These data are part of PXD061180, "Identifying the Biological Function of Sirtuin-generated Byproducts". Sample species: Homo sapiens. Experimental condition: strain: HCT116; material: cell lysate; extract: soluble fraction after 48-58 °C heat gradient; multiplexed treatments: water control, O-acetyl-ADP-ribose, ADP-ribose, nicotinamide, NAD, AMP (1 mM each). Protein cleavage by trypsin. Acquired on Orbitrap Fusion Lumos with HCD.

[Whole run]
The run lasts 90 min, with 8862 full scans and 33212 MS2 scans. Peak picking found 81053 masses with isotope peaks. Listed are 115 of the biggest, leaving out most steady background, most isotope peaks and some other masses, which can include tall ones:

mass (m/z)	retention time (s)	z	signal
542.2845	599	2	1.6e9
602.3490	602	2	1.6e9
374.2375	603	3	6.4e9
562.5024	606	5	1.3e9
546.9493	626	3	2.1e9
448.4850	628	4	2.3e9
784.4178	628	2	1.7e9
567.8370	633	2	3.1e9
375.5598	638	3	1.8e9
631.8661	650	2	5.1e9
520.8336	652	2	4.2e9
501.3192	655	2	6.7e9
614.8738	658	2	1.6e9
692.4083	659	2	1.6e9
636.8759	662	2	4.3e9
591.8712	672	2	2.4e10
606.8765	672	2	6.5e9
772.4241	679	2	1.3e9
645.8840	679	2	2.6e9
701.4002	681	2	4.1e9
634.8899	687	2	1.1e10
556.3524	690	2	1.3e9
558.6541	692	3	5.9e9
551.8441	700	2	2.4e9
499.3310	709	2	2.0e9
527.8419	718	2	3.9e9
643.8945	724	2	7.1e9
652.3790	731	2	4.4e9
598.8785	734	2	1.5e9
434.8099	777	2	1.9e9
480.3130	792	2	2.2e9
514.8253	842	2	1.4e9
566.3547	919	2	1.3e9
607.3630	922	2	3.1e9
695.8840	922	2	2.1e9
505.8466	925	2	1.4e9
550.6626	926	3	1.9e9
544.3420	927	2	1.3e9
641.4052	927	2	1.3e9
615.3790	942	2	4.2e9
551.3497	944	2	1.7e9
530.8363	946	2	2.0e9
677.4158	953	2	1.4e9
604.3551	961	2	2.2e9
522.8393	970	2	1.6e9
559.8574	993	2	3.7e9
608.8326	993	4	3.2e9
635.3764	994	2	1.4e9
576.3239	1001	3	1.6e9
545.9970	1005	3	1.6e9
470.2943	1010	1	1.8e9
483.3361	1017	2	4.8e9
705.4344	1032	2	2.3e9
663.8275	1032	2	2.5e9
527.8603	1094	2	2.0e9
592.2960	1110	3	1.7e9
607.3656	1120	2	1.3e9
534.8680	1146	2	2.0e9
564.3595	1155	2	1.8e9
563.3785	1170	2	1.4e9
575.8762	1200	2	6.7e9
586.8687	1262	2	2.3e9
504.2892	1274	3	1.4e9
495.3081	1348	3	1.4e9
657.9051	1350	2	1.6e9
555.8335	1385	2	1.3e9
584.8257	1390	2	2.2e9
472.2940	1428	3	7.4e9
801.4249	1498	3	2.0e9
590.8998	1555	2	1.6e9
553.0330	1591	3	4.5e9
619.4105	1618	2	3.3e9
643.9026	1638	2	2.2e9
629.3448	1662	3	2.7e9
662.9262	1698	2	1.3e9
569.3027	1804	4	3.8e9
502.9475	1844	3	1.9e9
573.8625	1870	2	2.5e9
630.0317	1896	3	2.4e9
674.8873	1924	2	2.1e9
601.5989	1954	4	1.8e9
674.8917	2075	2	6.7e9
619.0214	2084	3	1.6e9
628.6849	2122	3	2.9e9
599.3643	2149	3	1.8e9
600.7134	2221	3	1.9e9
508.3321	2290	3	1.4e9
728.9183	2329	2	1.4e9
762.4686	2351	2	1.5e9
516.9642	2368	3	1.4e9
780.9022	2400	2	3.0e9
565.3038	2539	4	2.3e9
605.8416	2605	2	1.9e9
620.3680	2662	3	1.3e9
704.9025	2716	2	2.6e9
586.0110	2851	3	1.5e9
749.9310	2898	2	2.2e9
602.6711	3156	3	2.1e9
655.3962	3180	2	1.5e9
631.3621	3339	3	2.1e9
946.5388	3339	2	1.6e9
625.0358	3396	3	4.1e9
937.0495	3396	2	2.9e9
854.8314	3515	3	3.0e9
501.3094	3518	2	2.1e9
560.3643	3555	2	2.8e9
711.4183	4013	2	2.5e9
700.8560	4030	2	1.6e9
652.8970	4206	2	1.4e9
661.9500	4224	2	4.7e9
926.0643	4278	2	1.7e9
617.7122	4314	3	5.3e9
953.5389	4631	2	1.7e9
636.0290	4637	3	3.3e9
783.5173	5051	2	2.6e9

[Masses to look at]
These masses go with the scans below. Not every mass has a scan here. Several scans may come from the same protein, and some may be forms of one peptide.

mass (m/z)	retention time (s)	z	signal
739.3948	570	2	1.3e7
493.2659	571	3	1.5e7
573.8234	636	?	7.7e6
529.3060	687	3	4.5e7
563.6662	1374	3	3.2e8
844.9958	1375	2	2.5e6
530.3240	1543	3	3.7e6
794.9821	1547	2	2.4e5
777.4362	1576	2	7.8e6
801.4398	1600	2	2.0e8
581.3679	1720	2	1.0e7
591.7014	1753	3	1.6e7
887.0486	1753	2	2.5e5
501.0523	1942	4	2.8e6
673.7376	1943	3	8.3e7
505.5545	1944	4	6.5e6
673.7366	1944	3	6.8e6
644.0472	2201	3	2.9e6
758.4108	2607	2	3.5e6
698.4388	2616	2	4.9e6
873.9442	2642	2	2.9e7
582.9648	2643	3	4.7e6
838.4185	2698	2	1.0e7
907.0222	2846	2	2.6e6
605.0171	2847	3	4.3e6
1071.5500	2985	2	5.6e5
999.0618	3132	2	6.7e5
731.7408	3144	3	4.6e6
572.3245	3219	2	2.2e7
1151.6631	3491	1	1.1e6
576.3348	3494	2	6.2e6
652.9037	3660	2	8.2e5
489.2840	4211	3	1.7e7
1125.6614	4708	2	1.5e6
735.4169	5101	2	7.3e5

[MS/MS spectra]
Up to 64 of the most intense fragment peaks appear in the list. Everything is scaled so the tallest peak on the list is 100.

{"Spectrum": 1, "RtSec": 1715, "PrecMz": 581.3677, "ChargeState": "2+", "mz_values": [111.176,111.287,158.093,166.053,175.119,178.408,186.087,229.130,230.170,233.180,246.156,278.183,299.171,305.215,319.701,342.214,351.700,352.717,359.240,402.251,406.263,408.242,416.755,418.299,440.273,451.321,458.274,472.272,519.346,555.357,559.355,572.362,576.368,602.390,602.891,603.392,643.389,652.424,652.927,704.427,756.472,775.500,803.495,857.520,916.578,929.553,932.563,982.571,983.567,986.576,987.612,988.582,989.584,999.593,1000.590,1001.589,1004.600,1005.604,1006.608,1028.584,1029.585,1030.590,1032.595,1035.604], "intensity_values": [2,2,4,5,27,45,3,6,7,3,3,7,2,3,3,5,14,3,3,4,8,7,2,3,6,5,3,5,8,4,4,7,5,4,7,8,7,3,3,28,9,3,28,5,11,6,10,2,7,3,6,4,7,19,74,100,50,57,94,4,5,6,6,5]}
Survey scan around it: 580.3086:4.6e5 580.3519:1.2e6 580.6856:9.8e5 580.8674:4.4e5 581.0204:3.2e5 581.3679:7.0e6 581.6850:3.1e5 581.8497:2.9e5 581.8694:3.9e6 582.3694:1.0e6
Shortlist:
1. [TMTpro]-TIGQVLAR, high
Assignments: 158.093 (y(1)-NH3) | 175.119 (y(1)) | 229.130 (y(2)-NH3) | 246.156 (y(2)) | 299.171 (internal IGQ) | 305.215 (tag ion) | 342.214 (y(3)-NH3) | 359.240 (y(3)) | 406.263 (b(1)) | 519.346 (b(2)) | 572.362 (precursor-H2O^2) | 576.368 (b(3)) | 643.389 (y(6)) | 704.427 (b(4)) | 756.472 (y(7)) | 775.500 (a(5)) | 803.495 (b(5)) | 916.578 (b(6)) | 987.612 (b(7))

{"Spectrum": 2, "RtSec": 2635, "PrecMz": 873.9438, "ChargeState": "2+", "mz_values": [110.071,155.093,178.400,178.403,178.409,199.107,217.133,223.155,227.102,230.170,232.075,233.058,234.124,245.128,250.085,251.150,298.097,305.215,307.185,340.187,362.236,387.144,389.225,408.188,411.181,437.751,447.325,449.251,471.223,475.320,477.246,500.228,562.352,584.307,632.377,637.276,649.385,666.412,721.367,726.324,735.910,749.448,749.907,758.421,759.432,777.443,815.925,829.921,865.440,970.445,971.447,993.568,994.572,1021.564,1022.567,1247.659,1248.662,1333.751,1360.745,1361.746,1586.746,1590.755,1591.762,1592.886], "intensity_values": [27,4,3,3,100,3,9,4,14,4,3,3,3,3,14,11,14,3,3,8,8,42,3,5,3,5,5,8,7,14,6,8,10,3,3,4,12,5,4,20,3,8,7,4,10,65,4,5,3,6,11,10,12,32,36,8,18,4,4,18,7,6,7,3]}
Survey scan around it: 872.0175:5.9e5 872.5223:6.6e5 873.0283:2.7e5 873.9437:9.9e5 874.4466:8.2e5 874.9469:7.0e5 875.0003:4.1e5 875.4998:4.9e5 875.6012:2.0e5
Shortlist:
1. [TMTpro]-GISSQPFPELHC[Carbamidomethyl]A, high
Assignments: 110.071 (Imm-H) | 199.107 (internal PE-CO) | 217.133 (internal PF-CO) | 223.155 (internal LH-CO) | 227.102 (internal PE) | 232.075 (y(2)-H2O) | 245.128 (internal PF) | 250.085 (y(2)) | 251.150 (internal LH) | 298.097 (internal HC[Carbamidomethyl]) | 305.215 (tag ion) | 340.187 (internal PEL) | 362.236 (b(1)) | 387.144 (y(3)) | 411.181 (internal LHC[Carbamidomethyl]) | 447.325 (a(2)) | 471.223 (internal PFPE) | 475.320 (b(2)) | 477.246 (internal PELH) | 500.228 (y(4)) | 562.352 (b(3)) | 584.307 (internal PFPEL) | 637.276 (internal PELHC[Carbamidomethyl]) | 649.385 (b(4)) | 721.367 (internal PFPELH) | 726.324 (y(6)) | 749.448 (a(5)) | 759.432 (b(5)-H2O) | 777.443 (b(5)) | 970.445 (y(8)) | 993.568 (a(7)) | 1021.564 (b(7)) | 1022.567 (b(7) 13C) | 1247.659 (b(9)) | 1360.745 (b(10))

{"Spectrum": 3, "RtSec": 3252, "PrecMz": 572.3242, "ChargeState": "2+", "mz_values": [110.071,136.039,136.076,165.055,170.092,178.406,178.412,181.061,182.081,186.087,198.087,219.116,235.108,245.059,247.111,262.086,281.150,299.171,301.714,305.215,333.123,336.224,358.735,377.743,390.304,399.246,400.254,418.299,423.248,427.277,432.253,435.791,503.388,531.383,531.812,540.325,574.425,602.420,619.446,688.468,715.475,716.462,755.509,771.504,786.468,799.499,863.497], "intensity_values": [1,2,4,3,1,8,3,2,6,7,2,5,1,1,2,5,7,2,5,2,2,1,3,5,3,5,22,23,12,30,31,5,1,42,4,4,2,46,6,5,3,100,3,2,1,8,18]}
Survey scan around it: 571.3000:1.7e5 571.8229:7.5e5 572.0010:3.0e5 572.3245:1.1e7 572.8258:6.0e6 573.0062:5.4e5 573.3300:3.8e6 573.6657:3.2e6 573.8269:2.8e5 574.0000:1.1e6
Shortlist:
1. [TMTpro]-LLANM[Oxidation]VY, high
Assignments: 136.076 (Imm-Y) | 182.081 (y(1)) | 186.087 (internal AN) | 219.116 (internal M[Oxidation]V-CO) | 247.111 (internal M[Oxidation]V) | 262.086 (internal NM[Oxidation]) | 281.150 (y(2)) | 299.171 (internal LAN) | 305.215 (tag ion) | 333.123 (internal ANM[Oxidation]) | 390.304 (a(1)) | 418.299 (b(1)) | 503.388 (a(2)) | 531.383 (b(2)) | 540.325 (precursor-CH4SO^2) | 574.425 (a(3)) | 602.420 (b(3)) | 688.468 (a(4)) | 716.462 (b(4)) | 799.499 (b(5)-CH4SO) | 863.497 (b(5))

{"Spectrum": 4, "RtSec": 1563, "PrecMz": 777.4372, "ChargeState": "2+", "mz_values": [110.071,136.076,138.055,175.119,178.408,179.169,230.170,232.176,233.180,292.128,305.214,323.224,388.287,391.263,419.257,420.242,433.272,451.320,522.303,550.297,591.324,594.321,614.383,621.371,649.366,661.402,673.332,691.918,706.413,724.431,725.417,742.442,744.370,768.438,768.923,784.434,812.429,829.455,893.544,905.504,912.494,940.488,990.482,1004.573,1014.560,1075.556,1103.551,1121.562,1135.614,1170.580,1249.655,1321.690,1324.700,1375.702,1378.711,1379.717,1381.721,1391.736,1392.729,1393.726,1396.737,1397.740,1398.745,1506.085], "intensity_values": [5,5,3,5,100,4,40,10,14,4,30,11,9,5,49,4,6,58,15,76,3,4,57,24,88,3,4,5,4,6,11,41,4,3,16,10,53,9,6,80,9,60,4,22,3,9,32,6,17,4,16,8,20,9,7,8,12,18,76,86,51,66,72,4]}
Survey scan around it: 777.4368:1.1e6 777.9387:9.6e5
Shortlist:
1. [TMTpro]-NMVYQYK[TMTpro], high
Assignments: 136.076 (Imm-Y) | 292.128 (internal YQ) | 305.214 (tag ion) | 391.263 (a(1)) | 419.257 (b(1)) | 451.320 (y(1)) | 522.303 (a(2)) | 550.297 (b(2)) | 614.383 (y(2)) | 621.371 (a(3)) | 649.366 (b(3)) | 724.431 (y(3)-H2O) | 725.417 (y(3)-NH3) | 742.442 (y(3)) | 768.438 (precursor-H2O^2) | 768.923 (precursor-NH3^2) | 784.434 (a(4)) | 812.429 (b(4)) | 905.504 (y(4)) | 912.494 (a(5)) | 940.488 (b(5)) | 1004.573 (y(5)) | 1075.556 (a(6)) | 1103.551 (b(6)) | 1135.614 (y(6))

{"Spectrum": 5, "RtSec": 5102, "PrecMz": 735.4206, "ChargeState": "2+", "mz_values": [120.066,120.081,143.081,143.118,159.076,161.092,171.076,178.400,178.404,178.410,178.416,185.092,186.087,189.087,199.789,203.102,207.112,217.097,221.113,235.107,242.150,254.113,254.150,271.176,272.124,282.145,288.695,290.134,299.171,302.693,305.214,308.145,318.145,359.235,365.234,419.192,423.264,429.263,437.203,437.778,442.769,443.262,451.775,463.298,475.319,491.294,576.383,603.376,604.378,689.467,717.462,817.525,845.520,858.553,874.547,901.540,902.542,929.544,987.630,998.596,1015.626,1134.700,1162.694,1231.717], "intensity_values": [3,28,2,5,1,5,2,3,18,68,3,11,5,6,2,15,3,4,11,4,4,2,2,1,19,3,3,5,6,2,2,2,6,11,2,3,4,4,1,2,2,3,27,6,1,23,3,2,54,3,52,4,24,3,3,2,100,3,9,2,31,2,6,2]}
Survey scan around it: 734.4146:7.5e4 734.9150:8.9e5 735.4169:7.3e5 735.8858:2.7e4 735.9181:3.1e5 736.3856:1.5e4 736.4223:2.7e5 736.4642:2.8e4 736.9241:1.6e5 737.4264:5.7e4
Shortlist:
1. [TMTpro]-WLLQGIFSTT, high
Assignments: 120.066 (y(1)) | 120.081 (Imm-F) | 161.092 (internal ST-CO) | 171.076 (internal ST-H2O) | 186.087 (internal QG) | 189.087 (internal ST) | 203.102 (y(2)-H2O) | 207.112 (internal FS-CO) | 217.097 (internal FS-H2O) | 221.113 (y(2)) | 235.107 (internal FS) | 242.150 (internal LQ) | 290.134 (y(3)-H2O) | 299.171 (internal LQG) | 305.214 (tag ion) | 308.145 (y(3)) | 437.203 (y(4)-H2O) | 463.298 (a(1)) | 491.294 (b(1)) | 576.383 (a(2)) | 604.378 (b(2)) | 689.467 (a(3)) | 717.462 (b(3)) | 817.525 (a(4)) | 845.520 (b(4)) | 874.547 (a(5)) | 902.542 (b(5)) | 987.630 (a(6)) | 998.596 (b(6)-NH3) | 1015.626 (b(6)) | 1134.700 (a(7)) | 1162.694 (b(7)) | 1231.717 (b(8)-H2O)

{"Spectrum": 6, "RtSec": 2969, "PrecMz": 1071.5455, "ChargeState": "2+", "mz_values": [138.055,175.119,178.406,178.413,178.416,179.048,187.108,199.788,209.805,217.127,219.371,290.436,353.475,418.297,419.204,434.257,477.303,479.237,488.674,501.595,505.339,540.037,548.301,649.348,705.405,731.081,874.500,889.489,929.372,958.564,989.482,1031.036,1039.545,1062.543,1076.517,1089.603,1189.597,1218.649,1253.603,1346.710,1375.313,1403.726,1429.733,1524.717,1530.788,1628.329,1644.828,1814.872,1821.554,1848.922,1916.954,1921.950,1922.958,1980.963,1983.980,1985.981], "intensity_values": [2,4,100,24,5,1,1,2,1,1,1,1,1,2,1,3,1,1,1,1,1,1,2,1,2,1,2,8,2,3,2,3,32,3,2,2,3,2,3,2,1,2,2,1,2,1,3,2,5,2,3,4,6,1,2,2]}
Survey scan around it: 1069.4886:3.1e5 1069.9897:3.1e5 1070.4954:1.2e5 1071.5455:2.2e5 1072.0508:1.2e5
Shortlist:
1. [TMTpro]-ENTM[Oxidation]QESLPSGIVNFR, fairly high
Assignments: 175.119 (y(1)) | 419.204 (y(3)-NH3) | 434.257 (b(1)) | 548.301 (b(2)) | 649.348 (b(3)) | 705.405 (y(6)) | 889.489 (y(8)) | 989.482 (b(6)-CH4SO) | 1039.545 (precursor-CH4SO^2) | 1062.543 (precursor-H2O^2) | 1076.517 (b(7)-CH4SO) | 1089.603 (y(10)) | 1189.597 (b(8)-CH4SO) | 1218.649 (y(11)) | 1253.603 (b(8)) | 1346.710 (y(12)) | 1530.788 (y(14)-CH4SO) | 1644.828 (y(15)-CH4SO)

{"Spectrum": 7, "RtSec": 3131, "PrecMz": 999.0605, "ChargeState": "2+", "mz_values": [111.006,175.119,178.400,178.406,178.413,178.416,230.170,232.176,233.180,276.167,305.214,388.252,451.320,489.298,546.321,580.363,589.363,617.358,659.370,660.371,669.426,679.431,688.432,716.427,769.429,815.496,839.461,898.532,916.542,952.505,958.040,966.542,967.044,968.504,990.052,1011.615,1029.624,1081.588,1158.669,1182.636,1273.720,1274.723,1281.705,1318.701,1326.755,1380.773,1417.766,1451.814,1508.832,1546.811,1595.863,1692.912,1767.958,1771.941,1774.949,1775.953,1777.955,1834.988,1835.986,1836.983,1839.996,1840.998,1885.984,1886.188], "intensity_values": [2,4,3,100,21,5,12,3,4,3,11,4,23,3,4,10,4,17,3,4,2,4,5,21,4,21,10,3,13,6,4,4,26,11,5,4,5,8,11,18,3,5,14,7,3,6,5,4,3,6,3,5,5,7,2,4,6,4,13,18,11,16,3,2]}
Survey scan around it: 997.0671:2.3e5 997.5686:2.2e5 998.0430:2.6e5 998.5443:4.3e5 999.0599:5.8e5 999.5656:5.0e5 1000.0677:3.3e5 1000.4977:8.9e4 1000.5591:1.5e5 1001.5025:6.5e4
Shortlist:
1. [TMTpro]-PSGAVVTLEC[Carbamidomethyl]VEK[TMTpro], fairly high
Assignments: 305.214 (tag ion) | 451.320 (y(1)) | 489.298 (b(2)) | 546.321 (b(3)) | 580.363 (y(2)) | 589.363 (a(4)) | 617.358 (b(4)) | 679.431 (y(3)) | 688.432 (a(5)) | 716.427 (b(5)) | 815.496 (b(6)) | 839.461 (y(4)) | 898.532 (b(7)-H2O) | 916.542 (b(7)) | 968.504 (y(5)) | 990.052 (precursor-H2O^2) | 1011.615 (b(8)-H2O) | 1029.624 (b(8)) | 1081.588 (y(6)) | 1158.669 (b(9)) | 1182.636 (y(7)) | 1281.705 (y(8)) | 1318.701 (b(10)) | 1380.773 (y(9)) | 1417.766 (b(11)) | 1451.814 (y(10)) | 1508.832 (y(11)) | 1546.811 (b(12)) | 1595.863 (y(12))

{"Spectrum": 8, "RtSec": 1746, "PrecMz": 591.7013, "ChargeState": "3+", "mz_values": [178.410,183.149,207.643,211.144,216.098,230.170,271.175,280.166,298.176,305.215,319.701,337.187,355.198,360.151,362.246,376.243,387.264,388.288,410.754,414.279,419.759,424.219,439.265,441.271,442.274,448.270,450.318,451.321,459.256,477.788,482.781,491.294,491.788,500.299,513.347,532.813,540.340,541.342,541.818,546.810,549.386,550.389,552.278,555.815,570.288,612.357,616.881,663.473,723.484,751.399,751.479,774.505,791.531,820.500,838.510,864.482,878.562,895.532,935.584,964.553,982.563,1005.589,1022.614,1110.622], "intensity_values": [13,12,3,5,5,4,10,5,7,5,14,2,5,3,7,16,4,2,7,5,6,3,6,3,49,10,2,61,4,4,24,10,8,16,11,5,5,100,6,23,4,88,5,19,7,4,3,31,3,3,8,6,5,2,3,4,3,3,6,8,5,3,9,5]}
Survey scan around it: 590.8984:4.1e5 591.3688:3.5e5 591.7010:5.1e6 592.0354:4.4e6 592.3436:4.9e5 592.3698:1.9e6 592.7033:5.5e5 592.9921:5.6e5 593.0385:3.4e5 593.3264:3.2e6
Shortlist:
1. [TMTpro]-HVPLSGSQIVK[TMTpro], high
Assignments: 183.149 (internal PL-CO) | 211.144 (internal PL) | 216.098 (internal SQ) | 271.175 (b(2)^2) | 280.166 (internal PLS-H2O) | 298.176 (internal PLS) | 305.215 (tag ion) | 319.701 (b(3)^2) | 355.198 (internal PLSG) | 360.151 (internal SGSQ) | 376.243 (b(4)^2) | 410.754 (b(5)-H2O^2) | 414.279 (a(1)) | 419.759 (b(5)^2) | 439.265 (b(6)-H2O^2) | 442.274 (b(1)) | 448.270 (b(6)^2) | 451.321 (y(1)) | 482.781 (b(7)-H2O^2) | 491.788 (b(7)^2) | 513.347 (a(2)) | 541.342 (b(2)) | 546.810 (b(8)-H2O^2) | 550.389 (y(2)) | 555.815 (b(8)^2) | 570.288 (internal PLSGSQ) | 612.357 (b(9)^2) | 616.881 (y(9)^2) | 663.473 (y(3)) | 723.484 (a(4)) | 751.479 (b(4)) | 774.505 (y(4)-NH3) | 791.531 (y(4)) | 820.500 (b(5)-H2O) | 838.510 (b(5)) | 878.562 (y(5)) | 895.532 (b(6)) | 935.584 (y(6)) | 964.553 (b(7)-H2O) | 982.563 (b(7)) | 1005.589 (y(7)-NH3) | 1022.614 (y(7)) | 1110.622 (b(8))

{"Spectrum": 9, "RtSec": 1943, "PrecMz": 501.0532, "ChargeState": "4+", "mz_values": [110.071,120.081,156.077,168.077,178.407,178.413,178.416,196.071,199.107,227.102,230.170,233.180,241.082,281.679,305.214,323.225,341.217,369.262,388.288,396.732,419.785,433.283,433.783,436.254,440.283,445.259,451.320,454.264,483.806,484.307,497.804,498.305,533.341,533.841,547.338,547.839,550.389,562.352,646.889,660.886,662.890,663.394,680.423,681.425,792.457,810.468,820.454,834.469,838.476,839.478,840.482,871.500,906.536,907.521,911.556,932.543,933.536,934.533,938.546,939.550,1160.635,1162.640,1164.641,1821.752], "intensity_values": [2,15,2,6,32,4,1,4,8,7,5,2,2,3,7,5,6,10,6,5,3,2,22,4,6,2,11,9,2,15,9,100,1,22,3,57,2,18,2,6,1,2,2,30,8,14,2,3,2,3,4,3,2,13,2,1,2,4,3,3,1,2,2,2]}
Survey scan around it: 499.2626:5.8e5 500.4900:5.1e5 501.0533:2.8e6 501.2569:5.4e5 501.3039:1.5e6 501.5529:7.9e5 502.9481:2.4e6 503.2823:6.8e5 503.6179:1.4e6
Shortlist:
1. [TMTpro]-K[TMTpro]EEVPEFT[Dehydrated]K[TMTpro], fairly high
Assignments: 120.081 (Imm-F) | 199.107 (internal PE-CO) | 227.102 (internal PE) | 305.214 (tag ion) | 341.217 (y(3)^2) | 369.262 (b(1)^2) | 396.732 (y(4)-H2O^2) | 433.783 (b(2)^2) | 445.259 (y(5)-H2O^2) | 451.320 (y(1)) | 454.264 (y(5)^2) | 498.305 (b(3)^2) | 547.839 (b(4)^2) | 660.886 (b(6)^2) | 681.425 (y(3)) | 792.457 (y(4)-H2O) | 810.468 (y(4)) | 907.521 (y(5))

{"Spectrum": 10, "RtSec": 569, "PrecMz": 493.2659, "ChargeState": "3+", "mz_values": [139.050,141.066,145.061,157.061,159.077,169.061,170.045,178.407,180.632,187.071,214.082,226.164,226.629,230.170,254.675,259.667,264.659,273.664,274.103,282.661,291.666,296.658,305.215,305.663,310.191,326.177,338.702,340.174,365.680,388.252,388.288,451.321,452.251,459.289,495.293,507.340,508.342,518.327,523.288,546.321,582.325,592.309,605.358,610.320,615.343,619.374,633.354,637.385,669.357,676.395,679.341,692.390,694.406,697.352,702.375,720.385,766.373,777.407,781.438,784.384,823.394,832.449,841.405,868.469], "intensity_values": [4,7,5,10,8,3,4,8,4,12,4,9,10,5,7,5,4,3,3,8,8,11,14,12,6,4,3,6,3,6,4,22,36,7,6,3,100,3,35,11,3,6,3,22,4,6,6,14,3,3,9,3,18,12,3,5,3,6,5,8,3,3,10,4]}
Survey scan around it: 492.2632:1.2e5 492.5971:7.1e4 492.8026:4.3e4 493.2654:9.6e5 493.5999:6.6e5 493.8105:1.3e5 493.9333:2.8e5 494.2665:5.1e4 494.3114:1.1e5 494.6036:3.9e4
Shortlist:
1. [TMTpro]-M[Oxidation]ASSSGEGK[TMTpro], high
Assignments: 141.066 (internal AS-H2O) | 145.061 (internal SG) | 159.077 (internal AS) | 169.061 (internal GE-H2O) | 187.071 (internal GE) | 226.164 (y(1)^2) | 254.675 (y(2)^2) | 274.103 (internal SGE) | 305.215 (tag ion) | 310.191 (y(3)-H2O^2) | 338.702 (y(4)-H2O^2) | 451.321 (y(1)) | 452.251 (b(1)) | 459.289 (b(2)-CH4SO) | 495.293 (a(2)) | 508.342 (y(2)) | 523.288 (b(2)) | 546.321 (b(3)-CH4SO) | 582.325 (a(3)) | 592.309 (b(3)-H2O) | 610.320 (b(3)) | 619.374 (y(3)-H2O) | 633.354 (b(4)-CH4SO) | 637.385 (y(3)) | 669.357 (a(4)) | 676.395 (y(4)-H2O) | 679.341 (b(4)-H2O) | 694.406 (y(4)) | 697.352 (b(4)) | 720.385 (b(5)-CH4SO) | 766.373 (b(5)-H2O) | 777.407 (b(6)-CH4SO) | 781.438 (y(5)) | 784.384 (b(5)) | 823.394 (b(6)-H2O) | 841.405 (b(6)) | 868.469 (y(6))

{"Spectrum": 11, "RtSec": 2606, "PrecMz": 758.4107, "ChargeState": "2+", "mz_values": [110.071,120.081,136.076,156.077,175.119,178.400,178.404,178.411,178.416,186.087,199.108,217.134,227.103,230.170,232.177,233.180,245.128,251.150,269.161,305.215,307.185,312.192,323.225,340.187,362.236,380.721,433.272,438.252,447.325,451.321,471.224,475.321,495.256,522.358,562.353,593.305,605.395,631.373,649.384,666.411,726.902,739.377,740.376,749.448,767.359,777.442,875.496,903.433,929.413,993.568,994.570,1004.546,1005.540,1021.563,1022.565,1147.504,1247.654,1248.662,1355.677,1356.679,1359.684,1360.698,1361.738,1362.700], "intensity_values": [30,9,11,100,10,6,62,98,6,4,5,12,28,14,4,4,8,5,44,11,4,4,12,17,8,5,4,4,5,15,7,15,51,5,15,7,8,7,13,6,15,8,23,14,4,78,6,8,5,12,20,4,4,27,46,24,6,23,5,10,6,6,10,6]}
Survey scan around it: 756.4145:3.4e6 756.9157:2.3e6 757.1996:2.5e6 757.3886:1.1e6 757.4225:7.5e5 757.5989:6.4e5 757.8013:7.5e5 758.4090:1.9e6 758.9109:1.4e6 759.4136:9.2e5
Against scan 2, this peptide measures about 231.07 Da lighter. The peaks in common include scan 2's b(1), b(2), b(3), b(4), b(5), b(7) and b(9). Shifted by that mass: that scan's y(3) to 156.077 (y(1) here), y(4) to 269.161 (y(2) here), y(6) to 495.256 (y(4) here), y(8) to 739.377 (y(6) here).
Shortlist:
1. [TMTpro]-GISSQPFPELH, high
Assignments: 110.071 (Imm-H) | 120.081 (Imm-F) | 156.077 (y(1)) | 251.150 (y(2)-H2O) | 269.161 (y(2)) | 305.215 (tag ion) | 340.187 (internal PEL) | 362.236 (b(1)) | 447.325 (a(2)) | 471.224 (internal PFPE) | 475.321 (b(2)) | 495.256 (y(4)) | 562.353 (b(3)) | 631.373 (b(4)-H2O) | 649.384 (b(4)) | 739.377 (y(6)) | 749.448 (a(5)) | 777.442 (b(5)) | 993.568 (a(7)) | 1004.546 (b(7)-NH3) | 1021.563 (b(7)) | 1247.654 (b(9))

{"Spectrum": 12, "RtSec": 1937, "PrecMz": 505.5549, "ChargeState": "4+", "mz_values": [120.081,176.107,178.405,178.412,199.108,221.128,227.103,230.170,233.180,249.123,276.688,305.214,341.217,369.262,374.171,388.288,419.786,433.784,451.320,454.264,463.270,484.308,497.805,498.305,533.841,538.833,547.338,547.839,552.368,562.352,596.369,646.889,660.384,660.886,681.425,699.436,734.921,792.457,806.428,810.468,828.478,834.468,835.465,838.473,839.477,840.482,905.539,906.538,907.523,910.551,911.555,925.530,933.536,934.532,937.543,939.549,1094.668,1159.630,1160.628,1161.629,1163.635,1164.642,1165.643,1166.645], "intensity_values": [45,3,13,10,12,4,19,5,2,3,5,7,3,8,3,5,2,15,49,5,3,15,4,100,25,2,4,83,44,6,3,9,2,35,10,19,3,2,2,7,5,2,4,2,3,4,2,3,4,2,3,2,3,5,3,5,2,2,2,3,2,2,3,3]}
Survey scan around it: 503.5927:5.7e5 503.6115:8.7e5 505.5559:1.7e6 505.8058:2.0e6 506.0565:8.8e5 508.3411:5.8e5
Relative to scan 9, this peptide measures about 18.01 Da heavier. Recurring here: scan 9's b(1)^2, b(2)^2, b(3)^2, b(4)^2, b(6)^2 and y(1). Shifted by that mass, divided by the ion's charge: scan 9's y(3) to 699.436, y(4) to 828.478, y(5) to 925.530, y(5)^2 to 463.270.
Shortlist:
1. [TMTpro]-K[TMTpro]EEVPEFTK[TMTpro], high
Assignments: 120.081 (Imm-F) | 199.108 (internal PE-CO) | 221.128 (internal FT-CO) | 227.103 (internal PE) | 249.123 (internal FT) | 276.688 (y(2)^2) | 305.214 (tag ion) | 341.217 (y(3)-H2O^2) | 369.262 (b(1)^2) | 374.171 (internal PEF) | 433.784 (b(2)^2) | 451.320 (y(1)) | 454.264 (y(5)-H2O^2) | 463.270 (y(5)^2) | 498.305 (b(3)^2) | 538.833 (b(4)-H2O^2) | 547.839 (b(4)^2) | 552.368 (y(2)) | 596.369 (b(5)^2) | 660.886 (b(6)^2) | 681.425 (y(3)-H2O) | 699.436 (y(3)) | 810.468 (y(4)-H2O) | 828.478 (y(4)) | 907.523 (y(5)-H2O) | 925.530 (y(5)) | 1094.668 (b(4))

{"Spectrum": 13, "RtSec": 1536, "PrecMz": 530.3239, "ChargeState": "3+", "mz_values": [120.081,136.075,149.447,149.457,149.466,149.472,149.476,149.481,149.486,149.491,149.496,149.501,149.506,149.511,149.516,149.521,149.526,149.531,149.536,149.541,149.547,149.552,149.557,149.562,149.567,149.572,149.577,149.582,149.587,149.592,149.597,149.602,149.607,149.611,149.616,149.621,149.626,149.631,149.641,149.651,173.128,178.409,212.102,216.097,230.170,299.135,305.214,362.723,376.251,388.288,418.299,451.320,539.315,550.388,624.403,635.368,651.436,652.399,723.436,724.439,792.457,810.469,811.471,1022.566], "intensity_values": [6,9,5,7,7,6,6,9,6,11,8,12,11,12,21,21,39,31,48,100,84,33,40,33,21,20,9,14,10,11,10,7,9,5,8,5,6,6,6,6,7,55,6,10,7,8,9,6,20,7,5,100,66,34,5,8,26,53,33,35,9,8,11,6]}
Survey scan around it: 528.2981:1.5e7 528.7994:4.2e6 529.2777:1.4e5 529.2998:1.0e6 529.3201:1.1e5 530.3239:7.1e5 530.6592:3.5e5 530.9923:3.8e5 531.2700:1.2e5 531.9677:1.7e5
Shortlist:
1. [TMTpro]-AYIASQTVK[TMTpro], high
Assignments: 136.075 (Imm-Y) | 305.214 (tag ion) | 376.251 (b(1)) | 451.320 (y(1)) | 539.315 (b(2)) | 550.388 (y(2)) | 624.403 (a(3)) | 651.436 (y(3)) | 652.399 (b(3)) | 723.436 (b(4)) | 792.457 (b(5)-H2O) | 810.469 (b(5))

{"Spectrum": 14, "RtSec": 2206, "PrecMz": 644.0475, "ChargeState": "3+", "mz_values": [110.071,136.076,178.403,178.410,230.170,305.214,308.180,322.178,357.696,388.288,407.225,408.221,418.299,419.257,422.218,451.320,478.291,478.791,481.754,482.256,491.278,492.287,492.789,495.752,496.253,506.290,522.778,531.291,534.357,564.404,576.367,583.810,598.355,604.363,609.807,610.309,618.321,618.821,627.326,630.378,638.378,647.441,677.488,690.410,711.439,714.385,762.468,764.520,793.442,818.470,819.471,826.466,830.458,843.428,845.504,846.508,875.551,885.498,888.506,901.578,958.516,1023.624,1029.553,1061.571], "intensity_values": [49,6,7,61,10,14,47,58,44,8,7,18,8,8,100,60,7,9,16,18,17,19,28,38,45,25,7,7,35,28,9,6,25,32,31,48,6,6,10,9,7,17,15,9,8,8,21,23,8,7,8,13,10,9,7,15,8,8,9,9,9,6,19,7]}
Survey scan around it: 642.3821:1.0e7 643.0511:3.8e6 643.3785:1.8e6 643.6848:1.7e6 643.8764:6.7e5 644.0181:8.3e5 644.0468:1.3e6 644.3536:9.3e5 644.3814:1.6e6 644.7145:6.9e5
Shortlist:
1. [TMTpro]-ADLPEQAHSIIK[TMTpro], high
Assignments: 110.071 (Imm-H) | 305.214 (tag ion) | 451.320 (y(1)) | 491.278 (b(2)) | 564.404 (y(2)) | 576.367 (a(3)) | 583.810 (b(8)^2) | 604.363 (b(3)) | 618.321 (b(9)-H2O^2) | 618.821 (b(9)-H2O^2 13C) | 627.326 (b(9)^2) | 677.488 (y(3)) | 764.520 (y(4)) | 830.458 (b(5)) | 901.578 (y(5)) | 958.516 (b(6)) | 1029.553 (b(7))

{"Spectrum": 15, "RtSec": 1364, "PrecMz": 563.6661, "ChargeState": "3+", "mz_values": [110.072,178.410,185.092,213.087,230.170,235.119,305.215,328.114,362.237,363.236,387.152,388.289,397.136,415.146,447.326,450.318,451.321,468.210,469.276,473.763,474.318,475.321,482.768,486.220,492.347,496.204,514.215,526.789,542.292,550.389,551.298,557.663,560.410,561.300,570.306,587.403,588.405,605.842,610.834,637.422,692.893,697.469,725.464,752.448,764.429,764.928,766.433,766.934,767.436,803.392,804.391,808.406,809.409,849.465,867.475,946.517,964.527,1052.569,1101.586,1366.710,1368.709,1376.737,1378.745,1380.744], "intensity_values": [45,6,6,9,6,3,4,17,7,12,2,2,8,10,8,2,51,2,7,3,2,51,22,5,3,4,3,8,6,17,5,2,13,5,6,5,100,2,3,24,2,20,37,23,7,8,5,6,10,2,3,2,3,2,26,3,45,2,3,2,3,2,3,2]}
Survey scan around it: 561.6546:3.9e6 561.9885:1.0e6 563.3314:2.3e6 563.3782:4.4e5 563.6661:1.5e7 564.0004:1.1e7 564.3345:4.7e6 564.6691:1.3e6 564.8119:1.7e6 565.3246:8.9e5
Shortlist:
1. [TMTpro]-GLIHPDDSVK[TMTpro], high
Assignments: 110.072 (Imm-H) | 185.092 (internal PD-CO) | 213.087 (internal PD) | 235.119 (internal HP) | 305.215 (tag ion) | 328.114 (internal PDD) | 362.237 (b(1)) | 363.236 (b(4)^2) | 415.146 (internal PDDS) | 447.326 (a(2)) | 451.321 (y(1)) | 469.276 (b(6)^2) | 473.763 (y(6)-H2O^2) | 475.321 (b(2)) | 482.768 (y(6)^2) | 514.215 (internal PDDSV) | 526.789 (b(7)^2) | 542.292 (y(7)-H2O^2) | 550.389 (y(2)) | 551.298 (y(7)^2) | 557.663 (precursor-H2O^3) | 560.410 (a(3)) | 561.300 (b(8)-H2O^2) | 570.306 (b(8)^2) | 588.405 (b(3)) | 610.834 (b(9)-H2O^2) | 637.422 (y(3)) | 697.469 (a(4)) | 725.464 (b(4)) | 752.448 (y(4)) | 849.465 (y(5)-H2O) | 867.475 (y(5)) | 946.517 (y(6)-H2O) | 964.527 (y(6)) | 1052.569 (b(7)) | 1101.586 (y(7))

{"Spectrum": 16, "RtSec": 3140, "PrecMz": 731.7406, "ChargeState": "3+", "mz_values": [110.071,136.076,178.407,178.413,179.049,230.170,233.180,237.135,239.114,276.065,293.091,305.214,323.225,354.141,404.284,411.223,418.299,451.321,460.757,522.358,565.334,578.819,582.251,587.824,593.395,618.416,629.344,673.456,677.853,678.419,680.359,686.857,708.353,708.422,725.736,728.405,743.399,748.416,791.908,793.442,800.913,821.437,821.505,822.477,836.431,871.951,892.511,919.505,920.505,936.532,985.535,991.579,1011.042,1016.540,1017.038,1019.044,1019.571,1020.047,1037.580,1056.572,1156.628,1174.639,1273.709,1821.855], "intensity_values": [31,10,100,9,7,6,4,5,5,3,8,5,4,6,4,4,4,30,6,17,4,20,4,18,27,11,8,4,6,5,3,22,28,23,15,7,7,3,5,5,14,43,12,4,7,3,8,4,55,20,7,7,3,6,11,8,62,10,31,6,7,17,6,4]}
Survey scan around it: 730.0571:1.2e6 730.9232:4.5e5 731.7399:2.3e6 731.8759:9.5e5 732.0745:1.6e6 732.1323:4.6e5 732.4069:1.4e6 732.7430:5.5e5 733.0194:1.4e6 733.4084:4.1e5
Shortlist:
1. [TMTpro]-Q[Ammonia-loss]YELVVHTDIDAAK[TMTpro], medium
Assignments: 110.071 (Imm-H) | 136.076 (Imm-Y) | 237.135 (internal VH) | 239.114 (internal HT) | 305.214 (tag ion) | 354.141 (internal HTD) | 451.321 (y(1)) | 522.358 (y(2)) | 578.819 (b(7)^2) | 587.824 (y(8)^2) | 593.395 (y(3)) | 629.344 (b(8)^2) | 677.853 (b(9)-H2O^2) | 680.359 (a(3)) | 686.857 (b(9)^2) | 708.353 (b(3)) | 708.422 (y(4)) | 725.736 (precursor-H2O^3) | 743.399 (b(10)^2) | 791.908 (b(11)-H2O^2) | 793.442 (a(4)) | 800.913 (b(11)^2) | 821.437 (b(4)) | 821.505 (y(5)) | 836.431 (b(12)^2) | 871.951 (b(13)^2) | 892.511 (a(5)) | 919.505 (y(6)-NH3) | 920.505 (b(5)) | 936.532 (y(6)) | 991.579 (a(6)) | 1019.571 (b(6)) | 1037.580 (y(7)) | 1156.628 (b(7)) | 1174.639 (y(8)) | 1273.709 (y(9))

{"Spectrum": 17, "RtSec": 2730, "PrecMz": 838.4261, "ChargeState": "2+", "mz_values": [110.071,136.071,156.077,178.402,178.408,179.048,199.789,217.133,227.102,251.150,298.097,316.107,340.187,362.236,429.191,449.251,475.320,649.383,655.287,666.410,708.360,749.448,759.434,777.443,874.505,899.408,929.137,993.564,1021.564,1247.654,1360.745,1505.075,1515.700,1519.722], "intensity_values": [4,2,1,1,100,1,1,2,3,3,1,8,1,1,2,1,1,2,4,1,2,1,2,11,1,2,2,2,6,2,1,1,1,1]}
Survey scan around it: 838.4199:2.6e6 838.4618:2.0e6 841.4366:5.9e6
Compared with scan 2, the neutral mass is about 71.04 Da lighter. The peaks in common include scan 2's b(1), b(2), b(4), b(5), b(7), b(9) and b(10). Shifted by that mass: that scan's y(2) to 179.048 (y(1) here), y(3) to 316.107 (y(2) here), y(4) to 429.191 (y(3) here), y(6) to 655.287 (y(5) here), y(8) to 899.408 (y(7) here).
Shortlist:
1. [TMTpro]-GISSQPFPELHC[Carbamidomethyl], high
Assignments: 110.071 (Imm-H) | 179.048 (y(1)) | 298.097 (y(2)-H2O) | 316.107 (y(2)) | 340.187 (internal PEL) | 362.236 (b(1)) | 429.191 (y(3)) | 475.320 (b(2)) | 649.383 (b(4)) | 655.287 (y(5)) | 749.448 (a(5)) | 759.434 (b(5)-H2O) | 777.443 (b(5)) | 899.408 (y(7)) | 993.564 (a(7)) | 1021.564 (b(7)) | 1247.654 (b(9)) | 1360.745 (b(10))

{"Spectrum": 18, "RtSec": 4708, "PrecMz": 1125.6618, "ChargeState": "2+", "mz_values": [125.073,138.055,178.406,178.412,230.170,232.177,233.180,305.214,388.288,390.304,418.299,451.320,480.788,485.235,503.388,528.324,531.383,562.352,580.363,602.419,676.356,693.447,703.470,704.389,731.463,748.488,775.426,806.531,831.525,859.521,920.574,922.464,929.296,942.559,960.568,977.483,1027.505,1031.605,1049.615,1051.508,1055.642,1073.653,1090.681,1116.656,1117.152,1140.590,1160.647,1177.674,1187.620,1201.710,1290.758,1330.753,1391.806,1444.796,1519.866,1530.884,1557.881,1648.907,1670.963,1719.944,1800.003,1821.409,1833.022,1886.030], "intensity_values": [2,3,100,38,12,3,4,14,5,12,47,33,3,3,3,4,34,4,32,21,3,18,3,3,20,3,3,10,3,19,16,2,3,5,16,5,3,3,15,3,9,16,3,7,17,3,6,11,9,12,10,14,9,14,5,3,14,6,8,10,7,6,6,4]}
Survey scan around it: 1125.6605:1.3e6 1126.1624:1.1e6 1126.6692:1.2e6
Shortlist:
1. [TMTpro]-LIAEQTLQENLIEK[TMTpro], high
Assignments: 305.214 (tag ion) | 390.304 (a(1)) | 418.299 (b(1)) | 451.320 (y(1)) | 485.235 (internal LQEN) | 503.388 (a(2)) | 531.383 (b(2)) | 562.352 (y(2)-H2O) | 580.363 (y(2)) | 602.419 (b(3)) | 693.447 (y(3)) | 703.470 (a(4)) | 731.463 (b(4)) | 806.531 (y(4)) | 831.525 (a(5)) | 859.521 (b(5)) | 920.574 (y(5)) | 942.559 (b(6)-H2O) | 960.568 (b(6)) | 1031.605 (y(6)-H2O) | 1049.615 (y(6)) | 1055.642 (b(7)-H2O) | 1073.653 (b(7)) | 1116.656 (precursor-H2O^2) | 1117.152 (precursor-NH3^2) | 1160.647 (y(7)-NH3) | 1177.674 (y(7)) | 1201.710 (b(8)) | 1290.758 (y(8)) | 1330.753 (b(9)) | 1391.806 (y(9)) | 1444.796 (b(10)) | 1519.866 (y(10)) | 1557.881 (b(11)) | 1648.907 (y(11)) | 1670.963 (b(12)) | 1719.944 (y(12)) | 1800.003 (b(13)) | 1833.022 (y(13))

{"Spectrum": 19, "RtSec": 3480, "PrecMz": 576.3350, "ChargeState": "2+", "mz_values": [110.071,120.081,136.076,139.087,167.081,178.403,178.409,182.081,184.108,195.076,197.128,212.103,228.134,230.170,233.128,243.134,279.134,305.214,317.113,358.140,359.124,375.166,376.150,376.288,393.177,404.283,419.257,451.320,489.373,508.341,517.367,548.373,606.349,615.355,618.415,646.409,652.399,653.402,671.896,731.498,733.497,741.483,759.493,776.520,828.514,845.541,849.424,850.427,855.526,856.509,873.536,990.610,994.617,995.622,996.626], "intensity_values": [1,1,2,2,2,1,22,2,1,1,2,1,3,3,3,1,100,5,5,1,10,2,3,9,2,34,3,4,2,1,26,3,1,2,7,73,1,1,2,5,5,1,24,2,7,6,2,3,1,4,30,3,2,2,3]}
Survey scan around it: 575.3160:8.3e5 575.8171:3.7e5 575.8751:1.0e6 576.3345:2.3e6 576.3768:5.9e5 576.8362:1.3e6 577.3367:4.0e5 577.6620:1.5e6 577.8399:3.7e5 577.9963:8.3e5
Shortlist:
1. [TMTpro]-VIEINPY, high
Assignments: 136.076 (Imm-Y) | 182.081 (y(1)) | 184.108 (internal NP-CO) | 212.103 (internal NP) | 228.134 (internal IN) | 243.134 (internal IE) | 279.134 (y(2)) | 305.214 (tag ion) | 375.166 (y(3)-H2O) | 376.150 (y(3)-NH3) | 376.288 (a(1)) | 393.177 (y(3)) | 404.283 (b(1)) | 489.373 (a(2)) | 517.367 (b(2)) | 618.415 (a(3)) | 646.409 (b(3)) | 731.498 (a(4)) | 741.483 (b(4)-H2O) | 759.493 (b(4)) | 845.541 (a(5)) | 855.526 (b(5)-H2O) | 856.509 (b(5)-NH3) | 873.536 (b(5))

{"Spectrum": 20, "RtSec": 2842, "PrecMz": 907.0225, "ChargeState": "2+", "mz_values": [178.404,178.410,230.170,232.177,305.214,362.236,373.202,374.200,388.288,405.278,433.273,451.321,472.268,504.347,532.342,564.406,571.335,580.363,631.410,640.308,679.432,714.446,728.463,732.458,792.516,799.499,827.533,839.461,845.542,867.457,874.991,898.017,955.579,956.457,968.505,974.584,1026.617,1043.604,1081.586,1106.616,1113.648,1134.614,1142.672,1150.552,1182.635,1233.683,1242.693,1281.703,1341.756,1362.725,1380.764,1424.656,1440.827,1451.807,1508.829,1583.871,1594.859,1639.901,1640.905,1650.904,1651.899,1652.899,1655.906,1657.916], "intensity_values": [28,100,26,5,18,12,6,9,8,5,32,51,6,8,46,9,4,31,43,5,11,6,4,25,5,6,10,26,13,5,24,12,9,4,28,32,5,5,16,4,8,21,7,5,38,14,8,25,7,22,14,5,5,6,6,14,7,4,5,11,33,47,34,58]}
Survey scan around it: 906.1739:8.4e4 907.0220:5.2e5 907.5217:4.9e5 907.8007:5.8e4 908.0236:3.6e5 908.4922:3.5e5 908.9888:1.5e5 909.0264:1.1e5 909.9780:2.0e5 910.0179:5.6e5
Relative to scan 7, this peptide measures about 184.08 Da lighter. Shared peaks include that scan's y(3), y(4), y(5), y(6), y(7), y(8), y(9) and y(10). Shifted by that mass: that scan's b(3) to 362.236 (b(1) here), b(4) to 433.273 (b(2) here), b(5) to 532.342 (b(3) here), b(6) to 631.410 (b(4) here), b(7) to 732.458 (b(5) here).
Shortlist:
1. [TMTpro]-GAVVTLEC[Carbamidomethyl]VEK[TMTpro], high
Assignments: 305.214 (tag ion) | 362.236 (b(1)) | 405.278 (a(2)) | 433.273 (b(2)) | 451.321 (y(1)) | 504.347 (a(3)) | 532.342 (b(3)) | 580.363 (y(2)) | 631.410 (b(4)) | 679.432 (y(3)) | 714.446 (b(5)-H2O) | 732.458 (b(5)) | 827.533 (b(6)-H2O) | 839.461 (y(4)) | 845.542 (b(6)) | 898.017 (precursor-H2O^2) | 968.505 (y(5)) | 974.584 (b(7)) | 1081.586 (y(6)) | 1106.616 (a(8)) | 1134.614 (b(8)) | 1182.635 (y(7)) | 1233.683 (b(9)) | 1281.703 (y(8)) | 1362.725 (b(10)) | 1380.764 (y(9)) | 1451.807 (y(10))

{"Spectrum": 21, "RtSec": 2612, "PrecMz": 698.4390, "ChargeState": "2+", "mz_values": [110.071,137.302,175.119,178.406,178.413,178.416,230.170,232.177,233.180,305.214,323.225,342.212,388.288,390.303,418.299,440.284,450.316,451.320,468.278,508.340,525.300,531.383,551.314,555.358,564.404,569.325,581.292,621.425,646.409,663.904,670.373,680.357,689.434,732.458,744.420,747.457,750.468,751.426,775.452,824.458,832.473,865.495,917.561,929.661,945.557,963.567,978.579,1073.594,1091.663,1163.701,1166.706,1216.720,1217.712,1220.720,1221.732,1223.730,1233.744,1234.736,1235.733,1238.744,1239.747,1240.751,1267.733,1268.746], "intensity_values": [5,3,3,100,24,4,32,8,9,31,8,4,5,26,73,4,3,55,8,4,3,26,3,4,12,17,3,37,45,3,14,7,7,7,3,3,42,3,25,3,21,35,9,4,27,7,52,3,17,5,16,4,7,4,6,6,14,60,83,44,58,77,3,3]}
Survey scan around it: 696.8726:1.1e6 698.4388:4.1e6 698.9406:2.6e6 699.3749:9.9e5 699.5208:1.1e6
Shortlist:
1. [TMTpro]-IIDEGLK[TMTpro], high
Assignments: 305.214 (tag ion) | 390.303 (a(1)) | 418.299 (b(1)) | 451.320 (y(1)) | 531.383 (b(2)) | 564.404 (y(2)) | 621.425 (y(3)) | 646.409 (b(3)) | 689.434 (precursor-H2O^2) | 732.458 (y(4)-H2O) | 747.457 (a(4)) | 750.468 (y(4)) | 775.452 (b(4)) | 832.473 (b(5)) | 865.495 (y(5)) | 917.561 (a(6)) | 945.557 (b(6)) | 978.579 (y(6))

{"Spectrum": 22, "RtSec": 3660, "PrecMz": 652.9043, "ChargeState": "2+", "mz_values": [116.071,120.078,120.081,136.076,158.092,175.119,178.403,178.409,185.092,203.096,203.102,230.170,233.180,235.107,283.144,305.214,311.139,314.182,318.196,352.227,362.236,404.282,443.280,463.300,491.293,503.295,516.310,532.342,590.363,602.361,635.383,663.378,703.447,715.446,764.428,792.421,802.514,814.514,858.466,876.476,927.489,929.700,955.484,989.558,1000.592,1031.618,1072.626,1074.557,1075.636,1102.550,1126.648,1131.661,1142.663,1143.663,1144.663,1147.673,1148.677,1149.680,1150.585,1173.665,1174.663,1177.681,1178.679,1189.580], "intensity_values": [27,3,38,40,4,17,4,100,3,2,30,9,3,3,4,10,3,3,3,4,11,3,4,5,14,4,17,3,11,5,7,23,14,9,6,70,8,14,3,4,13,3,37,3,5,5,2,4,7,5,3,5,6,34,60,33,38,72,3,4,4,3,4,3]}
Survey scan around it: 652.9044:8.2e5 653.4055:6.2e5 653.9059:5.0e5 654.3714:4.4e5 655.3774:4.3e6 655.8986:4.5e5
Shortlist:
1. [TMTpro]-WVLVTAGVR, fairly high
Assignments: 158.092 (y(1)-NH3) | 175.119 (y(1)) | 305.214 (tag ion) | 314.182 (y(3)-NH3) | 463.300 (a(1)) | 491.293 (b(1)) | 503.295 (y(5)) | 590.363 (b(2)) | 602.361 (y(6)) | 703.447 (b(3)) | 715.446 (y(7)) | 802.514 (b(4)) | 814.514 (y(8)) | 1031.618 (b(7))

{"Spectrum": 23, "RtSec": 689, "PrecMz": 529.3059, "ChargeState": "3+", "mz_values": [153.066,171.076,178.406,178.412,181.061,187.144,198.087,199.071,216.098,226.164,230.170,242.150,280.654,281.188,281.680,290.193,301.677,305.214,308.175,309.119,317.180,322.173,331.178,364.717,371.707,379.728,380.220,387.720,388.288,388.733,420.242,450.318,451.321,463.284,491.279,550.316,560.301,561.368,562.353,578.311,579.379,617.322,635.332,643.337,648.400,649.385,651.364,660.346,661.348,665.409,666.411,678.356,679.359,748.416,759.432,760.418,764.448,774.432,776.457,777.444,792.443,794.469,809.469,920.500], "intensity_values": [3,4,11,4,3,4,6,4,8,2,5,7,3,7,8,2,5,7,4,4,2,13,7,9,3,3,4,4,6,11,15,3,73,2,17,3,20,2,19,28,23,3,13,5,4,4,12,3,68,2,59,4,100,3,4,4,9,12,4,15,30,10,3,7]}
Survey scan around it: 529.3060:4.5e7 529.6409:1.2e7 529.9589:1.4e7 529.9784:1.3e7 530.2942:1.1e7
Shortlist:
1. [TMTpro]-DASTLQSQK[TMTpro], high
Assignments: 198.087 (internal QS-H2O) | 216.098 (internal QS) | 226.164 (y(1)^2) | 242.150 (internal LQ) | 281.680 (y(2)-NH3^2) | 290.193 (y(2)^2) | 305.214 (tag ion) | 388.733 (y(4)-H2O^2) | 420.242 (b(1)) | 451.321 (y(1)) | 463.284 (a(2)) | 491.279 (b(2)) | 550.316 (a(3)) | 560.301 (b(3)-H2O) | 561.368 (y(2)-H2O) | 562.353 (y(2)-NH3) | 578.311 (b(3)) | 579.379 (y(2)) | 648.400 (y(3)-H2O) | 649.385 (y(3)-NH3) | 651.364 (a(4)) | 661.348 (b(4)-H2O) | 666.411 (y(3)) | 679.359 (b(4)) | 764.448 (a(5)) | 774.432 (b(5)-H2O) | 776.457 (y(4)-H2O) | 777.444 (y(4)-NH3) | 792.443 (b(5)) | 794.469 (y(4)) | 920.500 (b(6))

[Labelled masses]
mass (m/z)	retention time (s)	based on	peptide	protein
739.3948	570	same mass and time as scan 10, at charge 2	[TMTpro]-M[Oxidation]ASSSGEGK[TMTpro]	POR
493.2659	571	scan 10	[TMTpro]-M[Oxidation]ASSSGEGK[TMTpro]	POR
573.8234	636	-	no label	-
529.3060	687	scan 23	[TMTpro]-DASTLQSQK[TMTpro]	HMGN4
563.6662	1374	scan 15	[TMTpro]-GLIHPDDSVK[TMTpro]	PSMD5
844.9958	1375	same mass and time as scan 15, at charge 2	[TMTpro]-GLIHPDDSVK[TMTpro]	PSMD5
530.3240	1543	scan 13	[TMTpro]-AYIASQTVK[TMTpro]	PSMB5
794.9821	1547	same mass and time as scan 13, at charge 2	[TMTpro]-AYIASQTVK[TMTpro]	PSMB5
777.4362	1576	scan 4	[TMTpro]-NMVYQYK[TMTpro]	PSMB5
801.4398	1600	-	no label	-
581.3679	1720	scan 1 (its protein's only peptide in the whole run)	[TMTpro]-TIGQVLAR	TP53RK (rests on one peptide)
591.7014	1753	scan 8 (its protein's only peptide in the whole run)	[TMTpro]-HVPLSGSQIVK[TMTpro]	POLR1G (rests on one peptide)
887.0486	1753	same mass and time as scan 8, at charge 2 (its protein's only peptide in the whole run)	[TMTpro]-HVPLSGSQIVK[TMTpro]	POLR1G (rests on one peptide)
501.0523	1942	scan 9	[TMTpro]-K[TMTpro]EEVPEFT[Dehydrated]K[TMTpro]	POR
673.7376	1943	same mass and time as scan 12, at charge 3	[TMTpro]-K[TMTpro]EEVPEFTK[TMTpro]	POR
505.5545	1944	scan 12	[TMTpro]-K[TMTpro]EEVPEFTK[TMTpro]	POR
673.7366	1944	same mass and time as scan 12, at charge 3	[TMTpro]-K[TMTpro]EEVPEFTK[TMTpro]	POR
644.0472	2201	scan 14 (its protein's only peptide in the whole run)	[TMTpro]-ADLPEQAHSIIK[TMTpro]	APAF1 (rests on one peptide)
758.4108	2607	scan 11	[TMTpro]-GISSQPFPELH	PSMD5
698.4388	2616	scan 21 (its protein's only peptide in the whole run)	[TMTpro]-IIDEGLK[TMTpro]	METTL18 (rests on one peptide)
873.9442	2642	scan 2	[TMTpro]-GISSQPFPELHC[Carbamidomethyl]A	PSMD5
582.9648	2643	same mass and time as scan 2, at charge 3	[TMTpro]-GISSQPFPELHC[Carbamidomethyl]A	PSMD5
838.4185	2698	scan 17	[TMTpro]-GISSQPFPELHC[Carbamidomethyl]	PSMD5
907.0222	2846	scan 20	[TMTpro]-GAVVTLEC[Carbamidomethyl]VEK[TMTpro]	NOSIP
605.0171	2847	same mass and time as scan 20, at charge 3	[TMTpro]-GAVVTLEC[Carbamidomethyl]VEK[TMTpro]	NOSIP
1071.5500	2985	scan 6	[TMTpro]-ENTM[Oxidation]QESLPSGIVNFR	RIF1
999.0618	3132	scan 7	[TMTpro]-PSGAVVTLEC[Carbamidomethyl]VEK[TMTpro]	NOSIP
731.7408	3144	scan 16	[TMTpro]-Q[Ammonia-loss]YELVVHTDIDAAK[TMTpro] (uncertain)	POR, if the peptide is right
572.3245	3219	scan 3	[TMTpro]-LLANM[Oxidation]VY	PSMB5
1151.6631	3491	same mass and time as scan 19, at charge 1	[TMTpro]-VIEINPY	PSMB5 (or a close relative)
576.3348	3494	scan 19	[TMTpro]-VIEINPY	PSMB5 (or a close relative)
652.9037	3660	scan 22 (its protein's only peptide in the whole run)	[TMTpro]-WVLVTAGVR	ESPL1 (rests on one peptide)
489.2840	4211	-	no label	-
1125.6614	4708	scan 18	[TMTpro]-LIAEQTLQENLIEK[TMTpro]	RIF1
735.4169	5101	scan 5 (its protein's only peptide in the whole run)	[TMTpro]-WLLQGIFSTT	SLC7A5 (rests on one peptide)

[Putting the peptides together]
- Scans 2, 11, 15 and 17: 4 peptides of 26S proteasome non-ATPase regulatory subunit 5 (PSMD5, Q16401). These scans cover residues 91-100 and 401-413 of its 504 residues.
- Scans 3, 4, 13 and 19: 4 peptides of Proteasome subunit beta type-5 (PSMB5, P28074). These scans cover residues 83-91, 93-99 and 141-150 of its 263 residues. 1 of the peptides could also come from a close relative.
- Scans 6 and 18: 2 peptides of Telomere-associated protein RIF1 (RIF1, Q5UIP0). These scans cover residues 1468-1481 and 1820-1835 of its 2472 residues.
- Scans 7 and 20: 2 peptides of Nitric oxide synthase-interacting protein (NOSIP, Q9Y314). These scans cover residues 241-253 of its 301 residues.
- Scans 9, 10 and 12: 2 peptides of NADPH--cytochrome P450 reductase (POR, P16435). These scans cover residues 48-56 and 405-413 of its 677 residues. Scan 16 may belong here too.